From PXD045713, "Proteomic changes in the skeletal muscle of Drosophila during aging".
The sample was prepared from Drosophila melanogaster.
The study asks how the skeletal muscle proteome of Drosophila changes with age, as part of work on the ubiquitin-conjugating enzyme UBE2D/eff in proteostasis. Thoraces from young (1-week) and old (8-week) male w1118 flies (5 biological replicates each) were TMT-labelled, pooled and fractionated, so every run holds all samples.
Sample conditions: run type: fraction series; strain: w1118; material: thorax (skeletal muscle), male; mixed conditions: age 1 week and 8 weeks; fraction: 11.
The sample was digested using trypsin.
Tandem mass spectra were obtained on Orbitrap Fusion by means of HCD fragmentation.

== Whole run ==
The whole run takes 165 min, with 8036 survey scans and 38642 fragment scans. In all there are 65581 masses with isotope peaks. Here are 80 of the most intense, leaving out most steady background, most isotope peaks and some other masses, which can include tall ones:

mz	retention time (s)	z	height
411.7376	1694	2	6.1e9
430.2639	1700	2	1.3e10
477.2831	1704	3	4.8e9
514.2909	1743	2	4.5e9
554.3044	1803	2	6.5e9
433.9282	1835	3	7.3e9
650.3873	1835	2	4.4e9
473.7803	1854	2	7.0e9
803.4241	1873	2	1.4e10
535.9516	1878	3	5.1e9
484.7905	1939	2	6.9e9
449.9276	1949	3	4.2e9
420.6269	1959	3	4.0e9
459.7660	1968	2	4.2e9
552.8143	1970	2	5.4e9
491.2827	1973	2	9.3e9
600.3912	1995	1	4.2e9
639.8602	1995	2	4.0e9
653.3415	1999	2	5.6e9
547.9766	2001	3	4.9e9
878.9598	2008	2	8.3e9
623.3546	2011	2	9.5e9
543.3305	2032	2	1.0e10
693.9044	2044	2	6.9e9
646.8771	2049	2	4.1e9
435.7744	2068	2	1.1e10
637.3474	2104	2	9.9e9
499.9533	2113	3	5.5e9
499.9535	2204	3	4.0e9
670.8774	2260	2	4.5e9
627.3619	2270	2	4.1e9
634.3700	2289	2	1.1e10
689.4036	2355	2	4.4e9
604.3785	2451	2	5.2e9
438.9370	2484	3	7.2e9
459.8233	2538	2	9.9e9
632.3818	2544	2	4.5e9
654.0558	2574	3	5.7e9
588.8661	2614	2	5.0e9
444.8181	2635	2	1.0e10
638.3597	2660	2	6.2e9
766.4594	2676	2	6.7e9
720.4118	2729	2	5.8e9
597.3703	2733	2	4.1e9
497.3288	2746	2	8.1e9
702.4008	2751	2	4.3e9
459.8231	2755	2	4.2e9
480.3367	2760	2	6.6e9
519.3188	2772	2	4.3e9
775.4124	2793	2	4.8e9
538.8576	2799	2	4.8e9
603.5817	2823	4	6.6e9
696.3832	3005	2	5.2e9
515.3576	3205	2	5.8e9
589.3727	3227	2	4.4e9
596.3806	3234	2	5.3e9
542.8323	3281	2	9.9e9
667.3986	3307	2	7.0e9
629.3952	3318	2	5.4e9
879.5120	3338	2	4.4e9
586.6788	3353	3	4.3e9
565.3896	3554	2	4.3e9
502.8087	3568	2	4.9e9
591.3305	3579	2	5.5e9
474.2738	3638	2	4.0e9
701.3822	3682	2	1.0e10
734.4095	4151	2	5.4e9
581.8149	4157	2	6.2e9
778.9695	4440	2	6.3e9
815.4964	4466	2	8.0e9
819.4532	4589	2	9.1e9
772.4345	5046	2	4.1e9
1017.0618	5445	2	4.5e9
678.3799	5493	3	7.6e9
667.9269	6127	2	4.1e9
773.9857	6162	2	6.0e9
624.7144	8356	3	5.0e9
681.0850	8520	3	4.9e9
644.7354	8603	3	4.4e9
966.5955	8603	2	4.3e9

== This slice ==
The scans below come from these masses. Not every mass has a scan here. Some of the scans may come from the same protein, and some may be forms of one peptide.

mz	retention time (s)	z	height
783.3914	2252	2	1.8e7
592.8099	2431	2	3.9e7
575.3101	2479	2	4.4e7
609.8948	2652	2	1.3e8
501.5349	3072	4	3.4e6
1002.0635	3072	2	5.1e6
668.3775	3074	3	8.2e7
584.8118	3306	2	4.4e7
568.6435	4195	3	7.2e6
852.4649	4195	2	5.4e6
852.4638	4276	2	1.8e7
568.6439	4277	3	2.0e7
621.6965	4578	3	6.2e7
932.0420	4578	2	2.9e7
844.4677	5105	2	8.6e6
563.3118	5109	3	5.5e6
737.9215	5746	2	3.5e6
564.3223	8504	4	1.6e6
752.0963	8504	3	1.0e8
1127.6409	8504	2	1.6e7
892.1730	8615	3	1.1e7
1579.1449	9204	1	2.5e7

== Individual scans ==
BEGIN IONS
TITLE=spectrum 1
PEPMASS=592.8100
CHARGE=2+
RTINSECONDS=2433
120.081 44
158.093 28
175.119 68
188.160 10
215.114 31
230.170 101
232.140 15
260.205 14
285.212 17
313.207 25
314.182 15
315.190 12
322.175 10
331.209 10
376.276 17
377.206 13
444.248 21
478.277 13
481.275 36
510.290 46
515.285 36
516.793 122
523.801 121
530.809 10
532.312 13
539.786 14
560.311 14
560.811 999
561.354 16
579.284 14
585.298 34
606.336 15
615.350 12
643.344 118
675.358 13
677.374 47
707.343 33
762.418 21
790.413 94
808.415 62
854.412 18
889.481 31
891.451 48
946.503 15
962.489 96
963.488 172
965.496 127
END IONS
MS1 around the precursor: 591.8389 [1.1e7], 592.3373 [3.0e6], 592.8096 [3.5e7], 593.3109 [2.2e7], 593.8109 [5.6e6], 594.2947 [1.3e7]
Best candidate: (tmt)-M(ox)MAQFVGR
How sure: fairly confident
Protein: LD43650p (Mtch, Q9V3Y4)
Peak annotations:
mz,ion
560.811,prec-64^2+
643.344,b4-64
230.170,tag ion
790.413,b5-64
175.119,y1
808.415,y7
677.374,y6
120.081,Imm-F
515.285,b3-64
707.343,b4
889.481,b6-64
215.114,y2-17
158.093,y1-17
444.248,b2-64
854.412,b5
232.140,y2
946.503,b7-64
314.182,y3-17
606.336,y5
579.284,b3
377.206,b1
478.277,y4
331.209,y3

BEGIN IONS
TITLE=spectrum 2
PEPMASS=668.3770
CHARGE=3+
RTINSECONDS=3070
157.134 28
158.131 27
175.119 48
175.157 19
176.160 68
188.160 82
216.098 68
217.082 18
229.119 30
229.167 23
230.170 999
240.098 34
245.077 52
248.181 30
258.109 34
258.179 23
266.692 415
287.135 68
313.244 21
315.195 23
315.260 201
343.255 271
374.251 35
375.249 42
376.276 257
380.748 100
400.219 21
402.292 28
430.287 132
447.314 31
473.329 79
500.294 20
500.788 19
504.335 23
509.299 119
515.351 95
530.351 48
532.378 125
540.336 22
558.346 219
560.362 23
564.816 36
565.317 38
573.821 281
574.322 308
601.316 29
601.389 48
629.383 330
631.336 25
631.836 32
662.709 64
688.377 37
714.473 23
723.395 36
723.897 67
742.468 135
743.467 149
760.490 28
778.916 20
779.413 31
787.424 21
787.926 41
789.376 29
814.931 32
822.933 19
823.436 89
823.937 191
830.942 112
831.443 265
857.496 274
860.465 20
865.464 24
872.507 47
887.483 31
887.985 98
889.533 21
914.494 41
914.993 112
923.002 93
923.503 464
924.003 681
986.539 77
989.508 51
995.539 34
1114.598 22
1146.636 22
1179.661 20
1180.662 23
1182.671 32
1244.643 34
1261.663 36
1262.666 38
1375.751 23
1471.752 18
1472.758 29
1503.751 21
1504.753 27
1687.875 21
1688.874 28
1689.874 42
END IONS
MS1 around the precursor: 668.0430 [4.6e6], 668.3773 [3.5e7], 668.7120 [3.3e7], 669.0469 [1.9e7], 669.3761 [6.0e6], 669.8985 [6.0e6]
Best candidate: (tmt)-LSQAIDEQELDRK(tmt)
How sure: confident
Protein: GH07914p (BG:DS00941.11, Q961T9)
Peak annotations:
mz,ion
230.170,tag ion
266.692,y2^2+
629.383,b4
574.322,y7^2+ iso1
573.821,y7^2+
857.496,b6
343.255,b1
376.276,y1
558.346,b3
315.260,a1
743.467,y4-17
742.468,b5
430.287,b2
532.378,y2
509.299,y6^2+
830.942,y12^2+
380.748,y4^2+
515.351,y2-17
986.539,b7
216.098,SQ internal
287.135,SQA internal
662.709,prec-17^3+
245.077,DE internal
601.389,a4
530.351,a3
872.507,y5-17
565.317,y7-18^2+ iso1
1262.666,y8 iso1
564.816,y7-18^2+
723.395,y10^2+
1261.663,y8
1244.643,y8-17
240.098,EQ-18 internal
258.109,EQ internal
631.836,y8^2+ iso1
779.413,y11-17^2+ iso1
229.119,ID internal
1472.758,b11 iso1
760.490,y4
402.292,a2
631.336,y8^2+
714.473,a5
258.179,y2-17^2+
1114.598,b8
1146.636,y7
540.336,b3-18
787.424,y11^2+
400.219,SQAI internal
889.533,y5
778.916,y11-17^2+
500.294,y6-18^2+
500.788,y6-17^2+
217.082,DE-28 internal
1471.752,b11

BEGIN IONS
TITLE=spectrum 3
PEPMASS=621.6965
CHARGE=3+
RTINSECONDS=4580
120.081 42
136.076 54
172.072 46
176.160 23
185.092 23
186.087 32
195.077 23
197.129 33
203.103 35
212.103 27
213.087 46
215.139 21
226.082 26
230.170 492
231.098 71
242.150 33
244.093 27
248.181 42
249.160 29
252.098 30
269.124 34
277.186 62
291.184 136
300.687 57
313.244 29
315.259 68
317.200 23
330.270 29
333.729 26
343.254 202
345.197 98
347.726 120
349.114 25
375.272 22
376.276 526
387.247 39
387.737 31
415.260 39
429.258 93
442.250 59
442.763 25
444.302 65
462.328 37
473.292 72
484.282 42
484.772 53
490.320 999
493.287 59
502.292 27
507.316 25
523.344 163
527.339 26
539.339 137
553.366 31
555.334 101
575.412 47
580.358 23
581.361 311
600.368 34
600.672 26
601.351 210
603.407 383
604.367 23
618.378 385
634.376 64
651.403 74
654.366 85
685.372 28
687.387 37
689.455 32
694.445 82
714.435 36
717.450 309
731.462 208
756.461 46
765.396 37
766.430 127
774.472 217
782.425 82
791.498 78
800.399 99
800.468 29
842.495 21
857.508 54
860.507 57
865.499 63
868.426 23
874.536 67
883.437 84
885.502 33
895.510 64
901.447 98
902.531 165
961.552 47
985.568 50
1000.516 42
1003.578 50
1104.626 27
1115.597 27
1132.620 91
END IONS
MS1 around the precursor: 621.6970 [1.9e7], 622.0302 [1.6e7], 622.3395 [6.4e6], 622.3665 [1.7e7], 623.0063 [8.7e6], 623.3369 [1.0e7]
Best candidate: (tmt)-LFLNGQTELQNK(tmt)
How sure: confident
Protein: Phosphatidylinositol 4-kinase alpha (Pi4KIIIalpha, Q9U1K8)
Peak annotations:
mz,ion
490.320,b2
376.276,y1
230.170,tag ion
618.378,y3
603.407,b3
717.450,b4
774.472,b5
601.351,y3-17
731.462,y4
343.254,b1
902.531,b6
1132.620,b8
473.292,y2-17
231.098,TE internal
315.259,a1
874.536,a6
860.507,y5
985.568,b7-18
1003.578,b7
961.552,y6
575.412,a3
172.072,NG internal
756.461,b5-18
213.087,TE-18 internal
120.081,Imm-F
462.328,a2
687.387,y10^2+
714.435,y4-17
203.103,TE-28 internal
600.368,y3-18
242.150,LQ internal
885.502,b6-17
689.455,a4
186.087,GQ internal
1104.626,a8
1115.597,b8-17
842.495,y5-18

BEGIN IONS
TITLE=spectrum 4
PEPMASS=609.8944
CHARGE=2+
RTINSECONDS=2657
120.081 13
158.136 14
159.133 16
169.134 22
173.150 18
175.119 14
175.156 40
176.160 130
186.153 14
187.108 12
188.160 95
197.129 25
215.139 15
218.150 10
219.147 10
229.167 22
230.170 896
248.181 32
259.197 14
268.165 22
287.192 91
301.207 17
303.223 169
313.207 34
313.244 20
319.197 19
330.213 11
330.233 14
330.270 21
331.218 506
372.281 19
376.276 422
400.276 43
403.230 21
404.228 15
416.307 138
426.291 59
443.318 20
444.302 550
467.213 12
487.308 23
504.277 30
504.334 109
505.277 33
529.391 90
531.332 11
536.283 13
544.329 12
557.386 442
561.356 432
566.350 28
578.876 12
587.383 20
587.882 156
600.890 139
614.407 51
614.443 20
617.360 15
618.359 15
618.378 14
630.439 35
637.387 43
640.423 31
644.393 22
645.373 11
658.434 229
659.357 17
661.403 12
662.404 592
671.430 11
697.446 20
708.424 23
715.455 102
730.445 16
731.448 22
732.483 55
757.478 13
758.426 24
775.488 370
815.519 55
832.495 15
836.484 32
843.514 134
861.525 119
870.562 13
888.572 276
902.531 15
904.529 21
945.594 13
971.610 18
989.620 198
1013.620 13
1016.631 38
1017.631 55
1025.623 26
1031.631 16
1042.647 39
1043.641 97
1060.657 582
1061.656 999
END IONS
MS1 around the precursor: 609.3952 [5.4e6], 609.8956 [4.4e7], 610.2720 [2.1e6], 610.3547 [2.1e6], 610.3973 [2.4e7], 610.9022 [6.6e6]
Best candidate: (tmt)-TLLTGQK(tmt)
How sure: confident
Protein: GH07914p (BG:DS00941.11, Q961T9)
Peak annotations:
mz,ion
230.170,tag ion
662.404,y4
444.302,b2
331.218,b1
557.386,b3
561.356,y3
376.276,y1
775.488,y5
888.572,y6
658.434,b4
303.223,a1
600.890,prec-18^2+
416.307,a2
843.514,b6
504.334,y2
715.455,b5
529.391,a3
426.291,b2-18
815.519,a6
630.439,a4
640.423,b4-18
197.129,LT-18 internal
487.308,y2-17
644.393,y4-18
697.446,b5-18
215.139,LT internal
757.478,y5-18
870.562,y6-18
544.329,y3-17
645.373,y4-17

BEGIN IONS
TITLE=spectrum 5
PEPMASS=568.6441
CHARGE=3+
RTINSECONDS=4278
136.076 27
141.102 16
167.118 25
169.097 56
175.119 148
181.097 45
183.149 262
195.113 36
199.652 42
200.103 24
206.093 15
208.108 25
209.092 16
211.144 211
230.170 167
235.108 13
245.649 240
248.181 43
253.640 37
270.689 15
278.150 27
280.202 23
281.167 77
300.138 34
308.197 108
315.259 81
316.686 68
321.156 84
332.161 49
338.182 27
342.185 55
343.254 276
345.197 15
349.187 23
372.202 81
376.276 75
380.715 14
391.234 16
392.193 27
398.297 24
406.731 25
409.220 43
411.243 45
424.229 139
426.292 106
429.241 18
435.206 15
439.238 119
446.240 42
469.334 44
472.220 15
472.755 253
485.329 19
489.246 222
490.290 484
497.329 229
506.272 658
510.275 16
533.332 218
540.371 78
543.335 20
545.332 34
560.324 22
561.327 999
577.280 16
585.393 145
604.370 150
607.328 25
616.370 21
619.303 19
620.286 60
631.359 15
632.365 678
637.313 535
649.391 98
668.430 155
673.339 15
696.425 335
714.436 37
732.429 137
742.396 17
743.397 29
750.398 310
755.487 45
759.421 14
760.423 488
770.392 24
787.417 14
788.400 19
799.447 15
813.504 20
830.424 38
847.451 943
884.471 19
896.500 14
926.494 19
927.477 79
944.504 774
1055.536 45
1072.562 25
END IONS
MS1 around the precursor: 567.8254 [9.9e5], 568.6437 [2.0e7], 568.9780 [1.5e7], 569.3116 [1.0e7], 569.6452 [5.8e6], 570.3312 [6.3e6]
Best candidate: (tmt)-LM(ox)AAQPPIMPAYR
How sure: confident
Protein: LD43650p (Mtch, Q9V3Y4)
Peak annotations:
mz,ion
561.327,b3
847.451,y7
944.504,y8
632.365,b4
506.272,y4
637.313,y5
760.423,b5
490.290,b2
696.425,b5-64
750.398,y6
343.254,b1
183.149,PI-28 internal
472.755,y8^2+
497.329,b3-64
489.246,y4-17
533.332,a3
211.144,PI internal
230.170,tag ion
604.370,a4
175.119,y1
424.229,y7^2+
732.429,a5
439.238,PPIM internal
308.197,PPI internal
426.292,b2-64
321.156,y2-17
315.259,a1
927.477,y8-17
620.286,y5-17
169.097,PA internal
342.185,PIM internal
332.161,PAY internal
1055.536,y9-17
409.220,y3
830.424,y7-17
253.640,y4^2+
195.113,PP internal
300.138,MPA internal
743.397,b5-17
136.076,Imm-Y
338.182,y2
392.193,y3-17
1072.562,y9
167.118,PP-28 internal
607.328,PPIMPA internal
200.103,AQ internal
510.275,PIMPA internal
141.102,PA-28 internal
673.339,PIMPAY internal
235.108,AY internal

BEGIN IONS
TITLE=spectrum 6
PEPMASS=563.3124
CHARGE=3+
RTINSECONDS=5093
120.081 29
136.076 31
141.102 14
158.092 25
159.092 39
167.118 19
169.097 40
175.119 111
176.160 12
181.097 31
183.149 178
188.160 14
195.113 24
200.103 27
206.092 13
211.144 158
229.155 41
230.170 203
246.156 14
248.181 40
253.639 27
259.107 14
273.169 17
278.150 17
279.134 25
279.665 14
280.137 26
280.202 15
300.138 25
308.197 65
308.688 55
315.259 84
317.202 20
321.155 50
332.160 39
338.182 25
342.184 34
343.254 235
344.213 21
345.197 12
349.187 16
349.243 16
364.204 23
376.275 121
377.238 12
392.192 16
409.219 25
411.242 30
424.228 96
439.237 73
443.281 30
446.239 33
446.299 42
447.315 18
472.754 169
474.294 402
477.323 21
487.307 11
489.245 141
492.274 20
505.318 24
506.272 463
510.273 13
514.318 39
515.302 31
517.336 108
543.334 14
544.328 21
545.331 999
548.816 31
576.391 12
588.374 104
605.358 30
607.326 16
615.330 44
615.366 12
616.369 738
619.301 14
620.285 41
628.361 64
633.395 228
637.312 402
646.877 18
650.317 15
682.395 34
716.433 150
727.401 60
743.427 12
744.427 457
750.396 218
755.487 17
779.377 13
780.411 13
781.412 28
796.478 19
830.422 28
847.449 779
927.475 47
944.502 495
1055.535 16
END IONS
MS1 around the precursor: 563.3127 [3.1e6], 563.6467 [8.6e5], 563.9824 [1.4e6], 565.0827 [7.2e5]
Relative to scan 5, this peptide measures about 16.00 Da lighter. The peaks in common include scan 5's y4, y4^2+, y5, y6, y7, y7^2+, y8 and y8^2+. Moved by the same mass: that scan's b2 to 474.294, b3 to 545.331, b4 to 616.369, b5 to 744.427.
Best candidate: (tmt)-LMAAQPPIMPAYR
How sure: confident
Protein: LD43650p (Mtch, Q9V3Y4)
Peak annotations:
mz,ion
545.331,b3
847.449,y7
616.369,b4
944.502,y8
506.272,y4
744.427,b5
474.294,b2
637.312,y5
343.254,b1
750.396,y6
230.170,tag ion
183.149,PI-28 internal
472.754,y8^2+
211.144,PI internal
716.433,a5
489.245,y4-17
175.119,y1
517.336,a3
588.374,a4
424.228,y7^2+
315.259,a1
439.237,PPIM internal
308.197,PPI internal
727.401,b5-17
321.155,y2-17
927.475,y8-17
446.299,a2
620.285,y5-17
169.097,PA internal
332.160,PAY internal
342.184,PIM internal
136.076,Imm-Y
830.422,y7-17
200.103,AQ internal
253.639,y4^2+
158.092,y1-17
338.182,y2
409.219,y3
300.138,MPA internal
195.113,PP internal
167.118,PP-28 internal
392.192,y3-17
1055.535,y9-17
607.326,PPIMPA internal
141.102,PA-28 internal
510.273,PIMPA internal

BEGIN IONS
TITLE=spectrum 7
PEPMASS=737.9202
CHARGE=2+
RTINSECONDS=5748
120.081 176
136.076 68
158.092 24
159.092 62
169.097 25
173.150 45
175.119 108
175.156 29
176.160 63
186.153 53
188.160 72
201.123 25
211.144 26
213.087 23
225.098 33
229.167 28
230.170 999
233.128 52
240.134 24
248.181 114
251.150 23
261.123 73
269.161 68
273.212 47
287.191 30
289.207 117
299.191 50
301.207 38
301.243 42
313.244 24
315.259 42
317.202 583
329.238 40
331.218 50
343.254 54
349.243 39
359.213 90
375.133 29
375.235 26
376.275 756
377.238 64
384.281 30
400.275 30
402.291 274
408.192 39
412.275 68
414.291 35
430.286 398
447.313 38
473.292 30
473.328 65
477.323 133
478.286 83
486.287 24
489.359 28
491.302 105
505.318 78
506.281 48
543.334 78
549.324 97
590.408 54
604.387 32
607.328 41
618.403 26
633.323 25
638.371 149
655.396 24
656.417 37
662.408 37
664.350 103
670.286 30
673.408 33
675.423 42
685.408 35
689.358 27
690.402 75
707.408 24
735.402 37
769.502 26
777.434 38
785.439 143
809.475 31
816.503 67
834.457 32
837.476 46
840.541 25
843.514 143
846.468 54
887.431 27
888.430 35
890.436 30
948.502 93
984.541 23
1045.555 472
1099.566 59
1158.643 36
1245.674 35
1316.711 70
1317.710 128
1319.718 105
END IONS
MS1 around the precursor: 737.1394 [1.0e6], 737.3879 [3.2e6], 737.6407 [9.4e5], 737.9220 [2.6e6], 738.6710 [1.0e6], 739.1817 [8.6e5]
Best candidate: (tmt)-SIPYFFDK(tmt)
How sure: confident
Protein: Elongation factor 1-gamma (eEF1gamma, Q9NJH0)
Peak annotations:
mz,ion
230.170,tag ion
376.275,y1
317.202,b1
1045.555,y6
430.286,b2
402.291,a2
120.081,Imm-F
638.371,y3
785.439,y4
289.207,a1
491.302,y2
948.502,y5
690.402,b4
261.123,PY internal
412.275,b2-18
136.076,Imm-Y
1099.566,b7
233.128,PY-28 internal
837.476,b5
408.192,PYF internal
662.408,a4
1158.643,y7
809.475,a5
473.292,y2-18
670.286,PYFFD internal
211.144,IP internal
984.541,b6

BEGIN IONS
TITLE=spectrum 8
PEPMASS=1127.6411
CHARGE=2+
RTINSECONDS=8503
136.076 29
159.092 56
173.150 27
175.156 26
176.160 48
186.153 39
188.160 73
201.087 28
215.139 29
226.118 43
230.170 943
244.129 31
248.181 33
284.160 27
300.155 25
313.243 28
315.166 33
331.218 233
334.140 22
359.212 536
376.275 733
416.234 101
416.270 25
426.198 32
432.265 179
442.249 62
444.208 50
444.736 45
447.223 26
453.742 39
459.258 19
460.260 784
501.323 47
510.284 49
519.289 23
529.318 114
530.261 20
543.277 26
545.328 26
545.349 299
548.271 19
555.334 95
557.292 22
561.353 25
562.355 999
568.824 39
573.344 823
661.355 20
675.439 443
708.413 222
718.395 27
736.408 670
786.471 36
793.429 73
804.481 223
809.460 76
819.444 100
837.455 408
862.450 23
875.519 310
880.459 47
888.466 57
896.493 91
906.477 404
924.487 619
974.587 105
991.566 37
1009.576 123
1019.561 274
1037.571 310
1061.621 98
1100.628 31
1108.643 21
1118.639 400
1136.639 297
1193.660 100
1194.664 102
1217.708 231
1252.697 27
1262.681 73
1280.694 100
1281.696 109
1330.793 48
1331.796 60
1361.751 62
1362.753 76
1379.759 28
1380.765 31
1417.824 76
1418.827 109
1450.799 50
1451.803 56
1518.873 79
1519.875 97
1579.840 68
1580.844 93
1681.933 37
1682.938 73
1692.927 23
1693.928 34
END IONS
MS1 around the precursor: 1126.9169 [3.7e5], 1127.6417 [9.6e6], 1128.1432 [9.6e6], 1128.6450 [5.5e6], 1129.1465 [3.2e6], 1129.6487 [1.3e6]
Best candidate: (tmt)-ETLYTSIVGSVAEIWK(tmt)
How sure: confident
Protein: LD43650p (Mtch, Q9V3Y4)
Peak annotations:
mz,ion
562.355,y2
230.170,tag ion
573.344,b3
460.260,b2
376.275,y1
736.408,b4
924.487,b6
359.212,b1
675.439,y3
837.455,b5
906.477,b6-18
1118.639,y8
1037.571,b7
875.519,y5
545.349,a3
1136.639,b8
1019.561,b7-18
331.218,a1
1217.708,y9
804.481,y4
708.413,a4
432.265,a2
1009.576,a7
1418.827,y11 iso1
1281.696,b10 iso1
974.587,y6
1194.664,b9 iso1
1193.660,b9
819.444,b5-18
1280.694,b10
1061.621,y7
1519.875,y12 iso1
555.334,b3-18
1580.844,b13 iso1
896.493,a6
1518.873,y12
1362.753,b11-18 iso1
809.460,a5
1417.824,y11
1262.681,b10-18
1682.938,y13 iso1
1579.840,b13
1361.751,b11-18
442.249,b2-18
1331.796,y10 iso1
1451.803,b12 iso1
159.092,Imm-W
1450.799,b12
1330.793,y10
226.118,VGS-18 internal
1681.933,y13
786.471,y4-18
1693.928,b14 iso1
315.166,GSVA internal
1100.628,y8-18
1380.765,b11 iso1
244.129,VGS internal
215.139,TL internal
136.076,Imm-Y
201.087,AE internal
1379.759,b11
718.395,b4-18
1252.697,a10
545.328,y2-17
300.155,VAE internal
1692.927,b14
1108.643,a8

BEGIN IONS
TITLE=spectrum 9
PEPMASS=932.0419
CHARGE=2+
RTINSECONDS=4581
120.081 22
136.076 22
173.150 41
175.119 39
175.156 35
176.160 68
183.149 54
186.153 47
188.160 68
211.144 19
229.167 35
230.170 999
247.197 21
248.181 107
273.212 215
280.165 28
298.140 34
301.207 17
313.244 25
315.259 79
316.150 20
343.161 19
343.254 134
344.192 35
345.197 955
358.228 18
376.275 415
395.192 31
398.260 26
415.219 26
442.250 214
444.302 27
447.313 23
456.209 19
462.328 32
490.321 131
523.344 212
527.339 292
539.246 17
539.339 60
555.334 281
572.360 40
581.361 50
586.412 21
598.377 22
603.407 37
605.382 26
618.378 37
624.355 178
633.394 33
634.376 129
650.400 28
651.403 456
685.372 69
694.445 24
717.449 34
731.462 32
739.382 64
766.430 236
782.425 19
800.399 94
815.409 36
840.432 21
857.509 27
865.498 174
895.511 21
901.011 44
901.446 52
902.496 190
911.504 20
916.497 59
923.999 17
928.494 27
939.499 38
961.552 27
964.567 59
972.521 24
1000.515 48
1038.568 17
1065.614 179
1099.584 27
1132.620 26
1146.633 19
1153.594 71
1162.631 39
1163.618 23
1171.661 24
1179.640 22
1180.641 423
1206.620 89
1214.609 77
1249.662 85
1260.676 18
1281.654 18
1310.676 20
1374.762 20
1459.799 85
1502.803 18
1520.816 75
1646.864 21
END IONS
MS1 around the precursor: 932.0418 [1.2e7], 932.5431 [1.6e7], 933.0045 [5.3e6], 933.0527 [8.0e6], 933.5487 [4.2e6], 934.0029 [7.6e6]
The same neutral mass as scan 3, at another charge and at about the same time. Shared peaks include that scan's b2, b3, b4, b8, y1, y3, y4 and y6.
Best candidate: (tmt)-LFLNGQTELQNK(tmt)
How sure: fairly confident
Protein: Phosphatidylinositol 4-kinase alpha (Pi4KIIIalpha, Q9U1K8)
Peak annotations:
mz,ion
230.170,tag ion
376.275,y1
343.254,b1
490.321,b2
315.259,a1
1520.816,y11
603.407,b3
618.378,y3
717.449,b4
731.462,y4
462.328,a2
961.552,y6
1132.620,b8
120.081,Imm-F
1146.633,y8
1502.803,y11-18
1260.676,y9

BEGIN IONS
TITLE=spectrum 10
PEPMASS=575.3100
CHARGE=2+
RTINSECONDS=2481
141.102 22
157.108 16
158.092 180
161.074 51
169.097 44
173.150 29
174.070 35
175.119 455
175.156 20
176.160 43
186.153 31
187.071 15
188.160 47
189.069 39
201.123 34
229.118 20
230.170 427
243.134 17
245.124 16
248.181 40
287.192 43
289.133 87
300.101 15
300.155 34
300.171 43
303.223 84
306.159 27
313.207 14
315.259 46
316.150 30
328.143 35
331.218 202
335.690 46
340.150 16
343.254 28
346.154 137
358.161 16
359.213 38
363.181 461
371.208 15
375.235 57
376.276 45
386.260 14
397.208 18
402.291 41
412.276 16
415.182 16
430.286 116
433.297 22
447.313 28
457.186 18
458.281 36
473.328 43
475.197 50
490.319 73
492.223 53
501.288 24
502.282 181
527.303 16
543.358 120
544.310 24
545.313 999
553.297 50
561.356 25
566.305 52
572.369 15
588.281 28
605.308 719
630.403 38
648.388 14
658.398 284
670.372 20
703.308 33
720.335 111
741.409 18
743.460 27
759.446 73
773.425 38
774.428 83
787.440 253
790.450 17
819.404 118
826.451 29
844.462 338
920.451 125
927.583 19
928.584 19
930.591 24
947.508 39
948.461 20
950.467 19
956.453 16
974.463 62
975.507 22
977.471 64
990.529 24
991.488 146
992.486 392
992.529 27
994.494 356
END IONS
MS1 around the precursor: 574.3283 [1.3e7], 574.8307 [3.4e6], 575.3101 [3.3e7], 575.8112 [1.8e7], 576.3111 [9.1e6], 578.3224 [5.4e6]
Best candidate: (tmt)-TVDIEGMR
How sure: confident
Protein: LD21953p (Rab35, Q9W5X0)
Peak annotations:
mz,ion
545.313,b3
605.308,y5
363.181,y3
175.119,y1
230.170,tag ion
844.462,b6
658.398,b4
787.440,b5
331.218,b1
158.092,y1-17
346.154,y3-17
819.404,y7
430.286,b2
720.335,y6
289.133,y2-17
303.223,a1
759.446,a5
492.223,y4
566.305,prec-18^2+
161.074,GM-28 internal
475.197,y4-17
402.291,a2
947.508,a7
189.069,GM internal
630.403,a4
201.123,DI-28 internal
300.155,IEG internal
703.308,y6-17
826.451,b6-18
588.281,y5-17
306.159,y2
975.507,b7
229.118,DI internal
243.134,IE internal
415.182,DIEG internal
527.303,b3-18
157.108,y1-18
358.161,DIE internal
340.150,DIE-18 internal
412.276,b2-18
187.071,EG internal

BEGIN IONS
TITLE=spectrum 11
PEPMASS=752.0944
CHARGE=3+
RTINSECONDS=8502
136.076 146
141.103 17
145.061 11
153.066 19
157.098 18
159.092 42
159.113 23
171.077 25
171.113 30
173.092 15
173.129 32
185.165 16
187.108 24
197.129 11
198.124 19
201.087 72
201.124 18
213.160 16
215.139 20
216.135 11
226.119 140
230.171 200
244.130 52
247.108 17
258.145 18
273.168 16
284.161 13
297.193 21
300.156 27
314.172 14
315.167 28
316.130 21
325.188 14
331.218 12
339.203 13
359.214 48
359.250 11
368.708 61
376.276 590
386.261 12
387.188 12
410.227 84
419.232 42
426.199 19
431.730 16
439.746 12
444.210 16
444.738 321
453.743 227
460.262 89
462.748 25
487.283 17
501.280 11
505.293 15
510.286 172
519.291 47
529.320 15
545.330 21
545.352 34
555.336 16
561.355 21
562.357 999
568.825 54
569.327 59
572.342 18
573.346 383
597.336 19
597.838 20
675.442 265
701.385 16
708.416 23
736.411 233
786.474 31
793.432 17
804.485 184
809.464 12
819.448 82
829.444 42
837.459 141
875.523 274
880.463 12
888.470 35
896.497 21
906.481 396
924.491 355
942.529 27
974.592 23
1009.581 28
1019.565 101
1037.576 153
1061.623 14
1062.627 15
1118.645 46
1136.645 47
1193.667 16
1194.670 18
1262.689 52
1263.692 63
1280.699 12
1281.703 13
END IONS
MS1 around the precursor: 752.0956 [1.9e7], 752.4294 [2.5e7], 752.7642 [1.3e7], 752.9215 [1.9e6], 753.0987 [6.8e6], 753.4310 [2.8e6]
The same neutral mass as scan 8, at another charge and at about the same time. Shared peaks include scan 8's y1, y2, y3, y4, y5, y6, y7 and y8.
Best candidate: (tmt)-ETLYTSIVGSVAEIWK(tmt)
How sure: confident
Protein: LD43650p (Mtch, Q9V3Y4)
Peak annotations:
mz,ion
562.357,y2
376.276,y1
906.481,b6-18
573.346,b3
924.491,b6
875.523,y5
675.442,y3
736.411,b4
230.171,tag ion
804.485,y4
1037.576,b7
136.076,Imm-Y
837.459,b5
226.119,VGS-18 internal
1019.565,b7-18
460.262,b2
819.448,b5-18
201.087,AE internal
1263.692,b10-18 iso1
1262.689,b10-18
244.130,VGS internal
359.214,b1
1136.645,b8
1118.645,y8
159.092,Imm-W
545.352,a3
173.129,SI-28 internal
786.474,y4-18
171.113,VA internal
315.167,GSVA internal
1009.581,a7
300.156,VAE internal
187.108,SV internal
708.416,a4
159.113,SV-28 internal
974.592,y6
896.497,a6
545.330,y2-17
215.139,TL internal
157.098,VG internal
1194.670,b9 iso1
201.124,SI internal
258.145,SVA internal
1193.667,b9
213.160,IV internal
555.336,b3-18
273.168,y2-17^2+
185.165,IV-28 internal
1062.627,y7 iso1
173.092,AE-28 internal
1061.623,y7
314.172,AEI internal
1281.703,b10 iso1
1280.699,b10
331.218,a1
387.188,SVAE internal
809.464,a5
197.129,TL-18 internal
145.061,GS internal
359.250,y1-17

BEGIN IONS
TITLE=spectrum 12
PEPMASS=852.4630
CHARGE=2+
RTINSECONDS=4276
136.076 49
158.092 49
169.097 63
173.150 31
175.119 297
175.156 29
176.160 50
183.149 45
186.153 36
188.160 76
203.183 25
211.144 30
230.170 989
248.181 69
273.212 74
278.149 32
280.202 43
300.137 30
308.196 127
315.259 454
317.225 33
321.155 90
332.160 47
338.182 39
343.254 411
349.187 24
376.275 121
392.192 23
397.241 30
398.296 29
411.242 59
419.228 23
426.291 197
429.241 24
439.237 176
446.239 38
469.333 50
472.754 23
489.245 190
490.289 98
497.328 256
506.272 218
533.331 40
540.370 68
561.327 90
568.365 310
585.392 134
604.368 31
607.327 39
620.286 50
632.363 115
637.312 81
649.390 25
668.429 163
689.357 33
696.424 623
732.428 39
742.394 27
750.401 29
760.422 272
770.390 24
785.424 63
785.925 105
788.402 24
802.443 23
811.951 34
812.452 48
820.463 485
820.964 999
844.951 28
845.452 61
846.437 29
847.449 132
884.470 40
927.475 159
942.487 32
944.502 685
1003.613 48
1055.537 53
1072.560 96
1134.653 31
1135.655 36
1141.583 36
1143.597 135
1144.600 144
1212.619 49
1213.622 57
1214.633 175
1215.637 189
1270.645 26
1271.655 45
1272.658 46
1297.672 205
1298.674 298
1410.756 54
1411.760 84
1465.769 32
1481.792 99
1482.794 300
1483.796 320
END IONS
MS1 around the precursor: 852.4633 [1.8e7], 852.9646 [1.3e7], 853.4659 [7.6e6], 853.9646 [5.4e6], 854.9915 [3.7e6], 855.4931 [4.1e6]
The same neutral mass as scan 5, in a different charge state and at about the same time. Shared peaks include scan 5's y2, y4, y5, y6, y7, y8, y8^2+ and y9.
Best candidate: (tmt)-LM(ox)AAQPPIMPAYR
How sure: confident
Protein: LD43650p (Mtch, Q9V3Y4)
Peak annotations:
mz,ion
230.170,tag ion
944.502,y8
696.424,b5-64
820.463,prec-64^2+
315.259,a1
343.254,b1
568.365,b4-64
1298.674,y12-64 iso1
175.119,y1
760.422,b5
497.328,b3-64
506.272,y4
1297.672,y12-64
426.291,b2-64
489.245,y4-17
1215.637,y11 iso1
439.237,PPIM internal
1214.633,y11
927.475,y8-17
1144.600,y10 iso1
1143.597,y10
847.449,y7
308.196,PPI internal
632.363,b4
490.289,b2
1072.560,y9
321.155,y2-17
561.327,b3
637.312,y5
1055.537,y9-17
620.286,y5-17
136.076,Imm-Y
158.092,y1-17
1003.613,b8-64
332.160,PAY internal
533.331,a3
607.327,PPIMPA internal
732.428,a5
338.182,y2
1135.655,b9-64 iso1
1134.653,b9-64
604.368,a4
300.137,MPA internal
750.401,y6
472.754,y8^2+
392.192,y3-17

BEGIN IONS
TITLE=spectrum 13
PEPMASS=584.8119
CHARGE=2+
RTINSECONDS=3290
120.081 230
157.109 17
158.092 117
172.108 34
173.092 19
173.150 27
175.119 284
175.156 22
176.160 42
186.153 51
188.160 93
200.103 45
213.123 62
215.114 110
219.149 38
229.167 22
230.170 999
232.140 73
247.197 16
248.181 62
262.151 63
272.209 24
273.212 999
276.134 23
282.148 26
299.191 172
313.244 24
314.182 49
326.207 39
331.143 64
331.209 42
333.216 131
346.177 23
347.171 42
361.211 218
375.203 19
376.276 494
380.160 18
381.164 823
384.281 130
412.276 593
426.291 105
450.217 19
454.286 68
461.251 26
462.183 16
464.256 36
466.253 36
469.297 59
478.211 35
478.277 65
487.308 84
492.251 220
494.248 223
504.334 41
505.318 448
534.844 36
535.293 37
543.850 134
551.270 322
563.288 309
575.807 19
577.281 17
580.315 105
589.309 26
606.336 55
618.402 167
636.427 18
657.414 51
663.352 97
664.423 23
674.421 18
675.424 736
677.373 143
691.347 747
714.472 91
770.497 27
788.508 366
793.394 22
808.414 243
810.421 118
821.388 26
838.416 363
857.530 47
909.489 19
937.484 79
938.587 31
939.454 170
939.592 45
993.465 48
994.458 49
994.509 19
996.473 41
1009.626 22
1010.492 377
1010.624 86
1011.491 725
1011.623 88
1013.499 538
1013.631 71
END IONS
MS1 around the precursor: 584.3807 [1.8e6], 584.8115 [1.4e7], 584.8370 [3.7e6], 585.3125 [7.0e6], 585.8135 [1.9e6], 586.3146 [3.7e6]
Against scan 1, this peptide measures about 16.00 Da lighter. The peaks in common include scan 1's y1, y2, y3, y4, y5, y6 and y7. Shifted by that mass: that scan's b1 to 361.211, b3 to 563.288, b4 to 691.347, b5 to 838.416.
Best candidate: (tmt)-MMAQFVGR
How sure: confident
Protein: LD43650p (Mtch, Q9V3Y4)
Peak annotations:
mz,ion
230.170,tag ion
691.347,b4
838.416,b5
563.288,b3
175.119,y1
808.414,y7
120.081,Imm-F
492.251,b2
361.211,b1
677.373,y6
333.216,a1
810.421,a5
158.092,y1-17
215.114,y2-17
663.352,a4
937.484,b6
232.140,y2
478.277,y4
331.143,MAQ internal
606.336,y5
314.182,y3-17
347.171,AQF internal
331.209,y3
535.293,a3
464.256,a2
478.211,MAQF internal
821.388,b5-17
461.251,y4-17
589.309,y5-17
575.807,prec-18^2+
994.509,b7
375.203,QFV internal
909.489,a6
157.109,y1-18

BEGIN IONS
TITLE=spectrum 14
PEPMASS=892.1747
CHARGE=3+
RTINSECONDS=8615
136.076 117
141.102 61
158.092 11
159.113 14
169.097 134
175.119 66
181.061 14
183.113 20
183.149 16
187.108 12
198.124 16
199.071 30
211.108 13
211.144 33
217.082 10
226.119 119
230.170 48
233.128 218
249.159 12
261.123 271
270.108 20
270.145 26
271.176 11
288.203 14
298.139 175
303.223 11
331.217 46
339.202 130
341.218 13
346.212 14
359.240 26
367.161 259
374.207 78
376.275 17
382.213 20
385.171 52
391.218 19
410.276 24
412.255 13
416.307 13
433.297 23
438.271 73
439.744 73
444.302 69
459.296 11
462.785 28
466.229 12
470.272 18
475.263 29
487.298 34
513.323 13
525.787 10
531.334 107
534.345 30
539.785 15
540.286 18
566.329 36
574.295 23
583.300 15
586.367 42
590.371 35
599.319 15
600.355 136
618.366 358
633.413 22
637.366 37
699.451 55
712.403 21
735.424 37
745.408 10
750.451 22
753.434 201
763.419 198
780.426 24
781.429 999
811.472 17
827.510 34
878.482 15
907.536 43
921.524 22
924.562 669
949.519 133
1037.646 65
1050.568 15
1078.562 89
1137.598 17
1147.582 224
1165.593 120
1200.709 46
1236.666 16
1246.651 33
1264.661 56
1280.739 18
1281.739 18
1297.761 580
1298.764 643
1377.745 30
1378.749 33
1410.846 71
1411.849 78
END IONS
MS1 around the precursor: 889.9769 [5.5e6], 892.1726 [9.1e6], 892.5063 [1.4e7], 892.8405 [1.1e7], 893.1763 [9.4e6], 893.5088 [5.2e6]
Best candidate: (tmt)-TLSSYPAESVLPYIPQLVQALR
How sure: confident
Protein: Phosphatidylinositol 4-kinase alpha (Pi4KIIIalpha, Q9U1K8)
Peak annotations:
mz,ion
781.429,b5
924.562,y8
1298.764,y11 iso1
1297.761,y11
618.366,b4
261.123,YP internal
1147.582,b9-18
233.128,YP-28 internal
753.434,a5
763.419,b5-18
298.139,PAE internal
600.355,b4-18
169.097,PA internal
949.519,b7
339.202,IPQ internal
1165.593,b9
226.119,PQ internal
136.076,Imm-Y
531.334,b3
1078.562,b8
374.207,LPY internal
1411.849,y12 iso1
438.271,PQLV internal
1410.846,y12
444.302,b2
175.119,y1
1037.646,y9
141.102,PA-28 internal
1264.661,b10
699.451,y6
385.171,PAES internal
230.170,tag ion
1200.709,y10
331.217,b1
907.536,y8-17
586.367,y5
637.366,PQLVQA internal
566.329,PQLVQ internal
590.371,a4
827.510,y7
487.298,y4
1246.651,b10-18
1378.749,b11 iso1
211.144,LP internal
199.071,ES-18 internal
1377.745,b11
462.785,y8^2+
359.240,y3
921.524,a7
712.403,PYIPQL internal
470.272,y4-17
1281.739,y11-17 iso1
1280.739,y11-17
1137.598,a9
183.149,LP-28 internal
1236.666,a10
198.124,PQ-28 internal
1050.568,a8
599.319,PYIPQ internal
878.482,b6
288.203,y2
159.113,SV-28 internal
513.323,b3-18
341.218,QLV internal
412.255,LVQA internal
416.307,a2
187.108,SV internal
271.176,y2-17
158.092,y1-17
303.223,a1
217.082,ES internal

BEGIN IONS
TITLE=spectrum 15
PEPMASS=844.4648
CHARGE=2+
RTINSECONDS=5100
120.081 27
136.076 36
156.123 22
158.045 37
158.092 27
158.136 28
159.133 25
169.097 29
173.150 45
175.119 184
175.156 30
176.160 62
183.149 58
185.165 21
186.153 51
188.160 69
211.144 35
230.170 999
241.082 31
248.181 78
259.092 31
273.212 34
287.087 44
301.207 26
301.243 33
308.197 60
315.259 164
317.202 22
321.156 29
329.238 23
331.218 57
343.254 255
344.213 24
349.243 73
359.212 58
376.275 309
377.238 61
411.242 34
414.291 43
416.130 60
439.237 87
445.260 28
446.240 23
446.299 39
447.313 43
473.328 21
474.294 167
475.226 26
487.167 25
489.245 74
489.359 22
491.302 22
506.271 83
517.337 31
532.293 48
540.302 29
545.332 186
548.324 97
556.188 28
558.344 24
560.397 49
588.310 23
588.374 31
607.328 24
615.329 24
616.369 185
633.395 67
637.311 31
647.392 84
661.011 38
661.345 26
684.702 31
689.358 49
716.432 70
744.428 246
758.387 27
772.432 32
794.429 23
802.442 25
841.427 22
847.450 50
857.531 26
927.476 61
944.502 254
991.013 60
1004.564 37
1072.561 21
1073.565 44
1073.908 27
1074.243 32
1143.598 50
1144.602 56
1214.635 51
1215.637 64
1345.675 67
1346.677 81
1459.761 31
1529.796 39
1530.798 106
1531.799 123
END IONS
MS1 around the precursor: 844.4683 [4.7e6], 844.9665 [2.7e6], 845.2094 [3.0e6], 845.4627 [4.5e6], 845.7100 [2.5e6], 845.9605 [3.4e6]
The same neutral mass as scan 6, at another charge and at about the same time. The peaks in common include scan 6's b3, b4, b5, y1, y4, y5, y7 and y8.
Best candidate: (tmt)-LMAAQPPIMPAYR
How sure: confident
Protein: LD43650p (Mtch, Q9V3Y4)
Peak annotations:
mz,ion
230.170,tag ion
343.254,b1
944.502,y8
744.428,b5
545.332,b3
616.369,b4
175.119,y1
474.294,b2
315.259,a1
439.237,PPIM internal
506.271,y4
1346.677,y12 iso1
489.245,y4-17
716.432,a5
1345.675,y12
1215.637,y11 iso1
927.476,y8-17
308.197,PPI internal
1144.602,y10 iso1
1214.635,y11
1143.598,y10
847.450,y7
446.299,a2
136.076,Imm-Y
588.374,a4
517.337,a3
637.311,y5
321.156,y2-17
158.092,y1-17
607.328,PPIMPA internal
1072.561,y9

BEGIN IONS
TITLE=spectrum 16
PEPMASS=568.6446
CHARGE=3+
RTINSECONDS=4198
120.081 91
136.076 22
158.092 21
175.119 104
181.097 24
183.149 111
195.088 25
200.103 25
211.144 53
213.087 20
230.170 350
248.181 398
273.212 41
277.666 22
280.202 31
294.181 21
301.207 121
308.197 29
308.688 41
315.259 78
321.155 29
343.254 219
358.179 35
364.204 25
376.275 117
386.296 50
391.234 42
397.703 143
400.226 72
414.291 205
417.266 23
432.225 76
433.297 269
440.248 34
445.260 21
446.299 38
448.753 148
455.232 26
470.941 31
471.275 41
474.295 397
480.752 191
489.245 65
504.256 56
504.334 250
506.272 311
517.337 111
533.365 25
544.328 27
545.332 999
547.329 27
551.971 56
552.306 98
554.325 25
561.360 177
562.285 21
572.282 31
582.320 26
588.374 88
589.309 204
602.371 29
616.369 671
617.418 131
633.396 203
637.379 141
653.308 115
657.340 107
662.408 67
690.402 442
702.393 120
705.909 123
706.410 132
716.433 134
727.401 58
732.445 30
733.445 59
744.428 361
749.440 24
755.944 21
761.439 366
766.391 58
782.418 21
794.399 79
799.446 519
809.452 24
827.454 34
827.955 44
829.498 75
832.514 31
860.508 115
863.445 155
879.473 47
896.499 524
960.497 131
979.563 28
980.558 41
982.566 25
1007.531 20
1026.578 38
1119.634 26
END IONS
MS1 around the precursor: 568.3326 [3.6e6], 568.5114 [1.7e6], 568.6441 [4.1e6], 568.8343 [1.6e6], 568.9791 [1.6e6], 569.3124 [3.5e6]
The same neutral mass as scan 12, in a different charge state. A modification may sit on another residue here, which would move the fragments between the two sites. The peaks in common include scan 12's b1, y1 and y4.
Best candidate: (tmt)-LMAAQPPIM(ox)PAYR
How sure: confident
Protein: LD43650p (Mtch, Q9V3Y4)
Peak annotations:
mz,ion
545.332,b3
616.369,b4
896.499,y8-64
799.446,y7-64
474.295,b2
744.428,b5
230.170,tag ion
506.272,y4
343.254,b1
589.309,y5-64
480.752,y8^2+
863.445,y7
448.753,y8-64^2+
716.433,a5
960.497,y8
702.393,y6-64
653.308,y5
517.337,a3
175.119,y1
588.374,a4
315.259,a1
432.225,y7^2+
400.226,y7-64^2+
489.245,y4-17
766.391,y6
727.401,b5-17
446.299,a2
358.179,PIM(ox) internal
308.197,PPI internal
321.155,y2-17
455.232,PPIM(ox) internal
136.076,Imm-Y
158.092,y1-17

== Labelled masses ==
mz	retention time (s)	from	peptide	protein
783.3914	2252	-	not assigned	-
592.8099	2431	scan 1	(tmt)-M(ox)MAQFVGR	Mtch
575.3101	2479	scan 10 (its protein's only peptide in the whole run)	(tmt)-TVDIEGMR	Rab35 (rests on one peptide)
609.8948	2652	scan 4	(tmt)-TLLTGQK(tmt)	GH07914p (Q961T9)
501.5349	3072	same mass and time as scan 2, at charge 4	(tmt)-LSQAIDEQELDRK(tmt)	GH07914p (Q961T9)
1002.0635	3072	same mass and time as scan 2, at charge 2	(tmt)-LSQAIDEQELDRK(tmt)	GH07914p (Q961T9)
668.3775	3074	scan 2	(tmt)-LSQAIDEQELDRK(tmt)	GH07914p (Q961T9)
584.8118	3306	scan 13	(tmt)-MMAQFVGR	Mtch
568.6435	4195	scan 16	(tmt)-LMAAQPPIM(ox)PAYR	Mtch
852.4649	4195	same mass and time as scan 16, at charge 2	(tmt)-LMAAQPPIM(ox)PAYR	Mtch
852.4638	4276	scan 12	(tmt)-LM(ox)AAQPPIMPAYR	Mtch
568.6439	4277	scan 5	(tmt)-LM(ox)AAQPPIMPAYR	Mtch
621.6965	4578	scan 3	(tmt)-LFLNGQTELQNK(tmt)	Pi4KIIIalpha
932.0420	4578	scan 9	(tmt)-LFLNGQTELQNK(tmt)	Pi4KIIIalpha
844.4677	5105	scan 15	(tmt)-LMAAQPPIMPAYR	Mtch
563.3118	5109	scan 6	(tmt)-LMAAQPPIMPAYR	Mtch
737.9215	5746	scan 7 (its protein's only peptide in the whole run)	(tmt)-SIPYFFDK(tmt)	eEF1gamma (rests on one peptide)
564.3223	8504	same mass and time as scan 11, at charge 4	(tmt)-ETLYTSIVGSVAEIWK(tmt)	Mtch
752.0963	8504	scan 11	(tmt)-ETLYTSIVGSVAEIWK(tmt)	Mtch
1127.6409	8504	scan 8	(tmt)-ETLYTSIVGSVAEIWK(tmt)	Mtch
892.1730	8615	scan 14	(tmt)-TLSSYPAESVLPYIPQLVQALR	Pi4KIIIalpha
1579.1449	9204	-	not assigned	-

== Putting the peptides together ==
- Scans 1, 5, 6, 8, 11, 12, 13, 15 and 16: 3 peptides of LD43650p (Mtch, Q9V3Y4). These scans cover residues 159-182 and 257-269 of its 316 residues.
- Scans 2 and 4: 2 peptides of GH07914p (BG:DS00941.11, Q961T9). These scans cover residues 83-95 and 128-134 of its 170 residues.
- Scans 3, 9 and 14: 2 peptides of Phosphatidylinositol 4-kinase alpha (Pi4KIIIalpha, Q9U1K8). These scans cover residues 430-441 and 1700-1721 of its 2160 residues.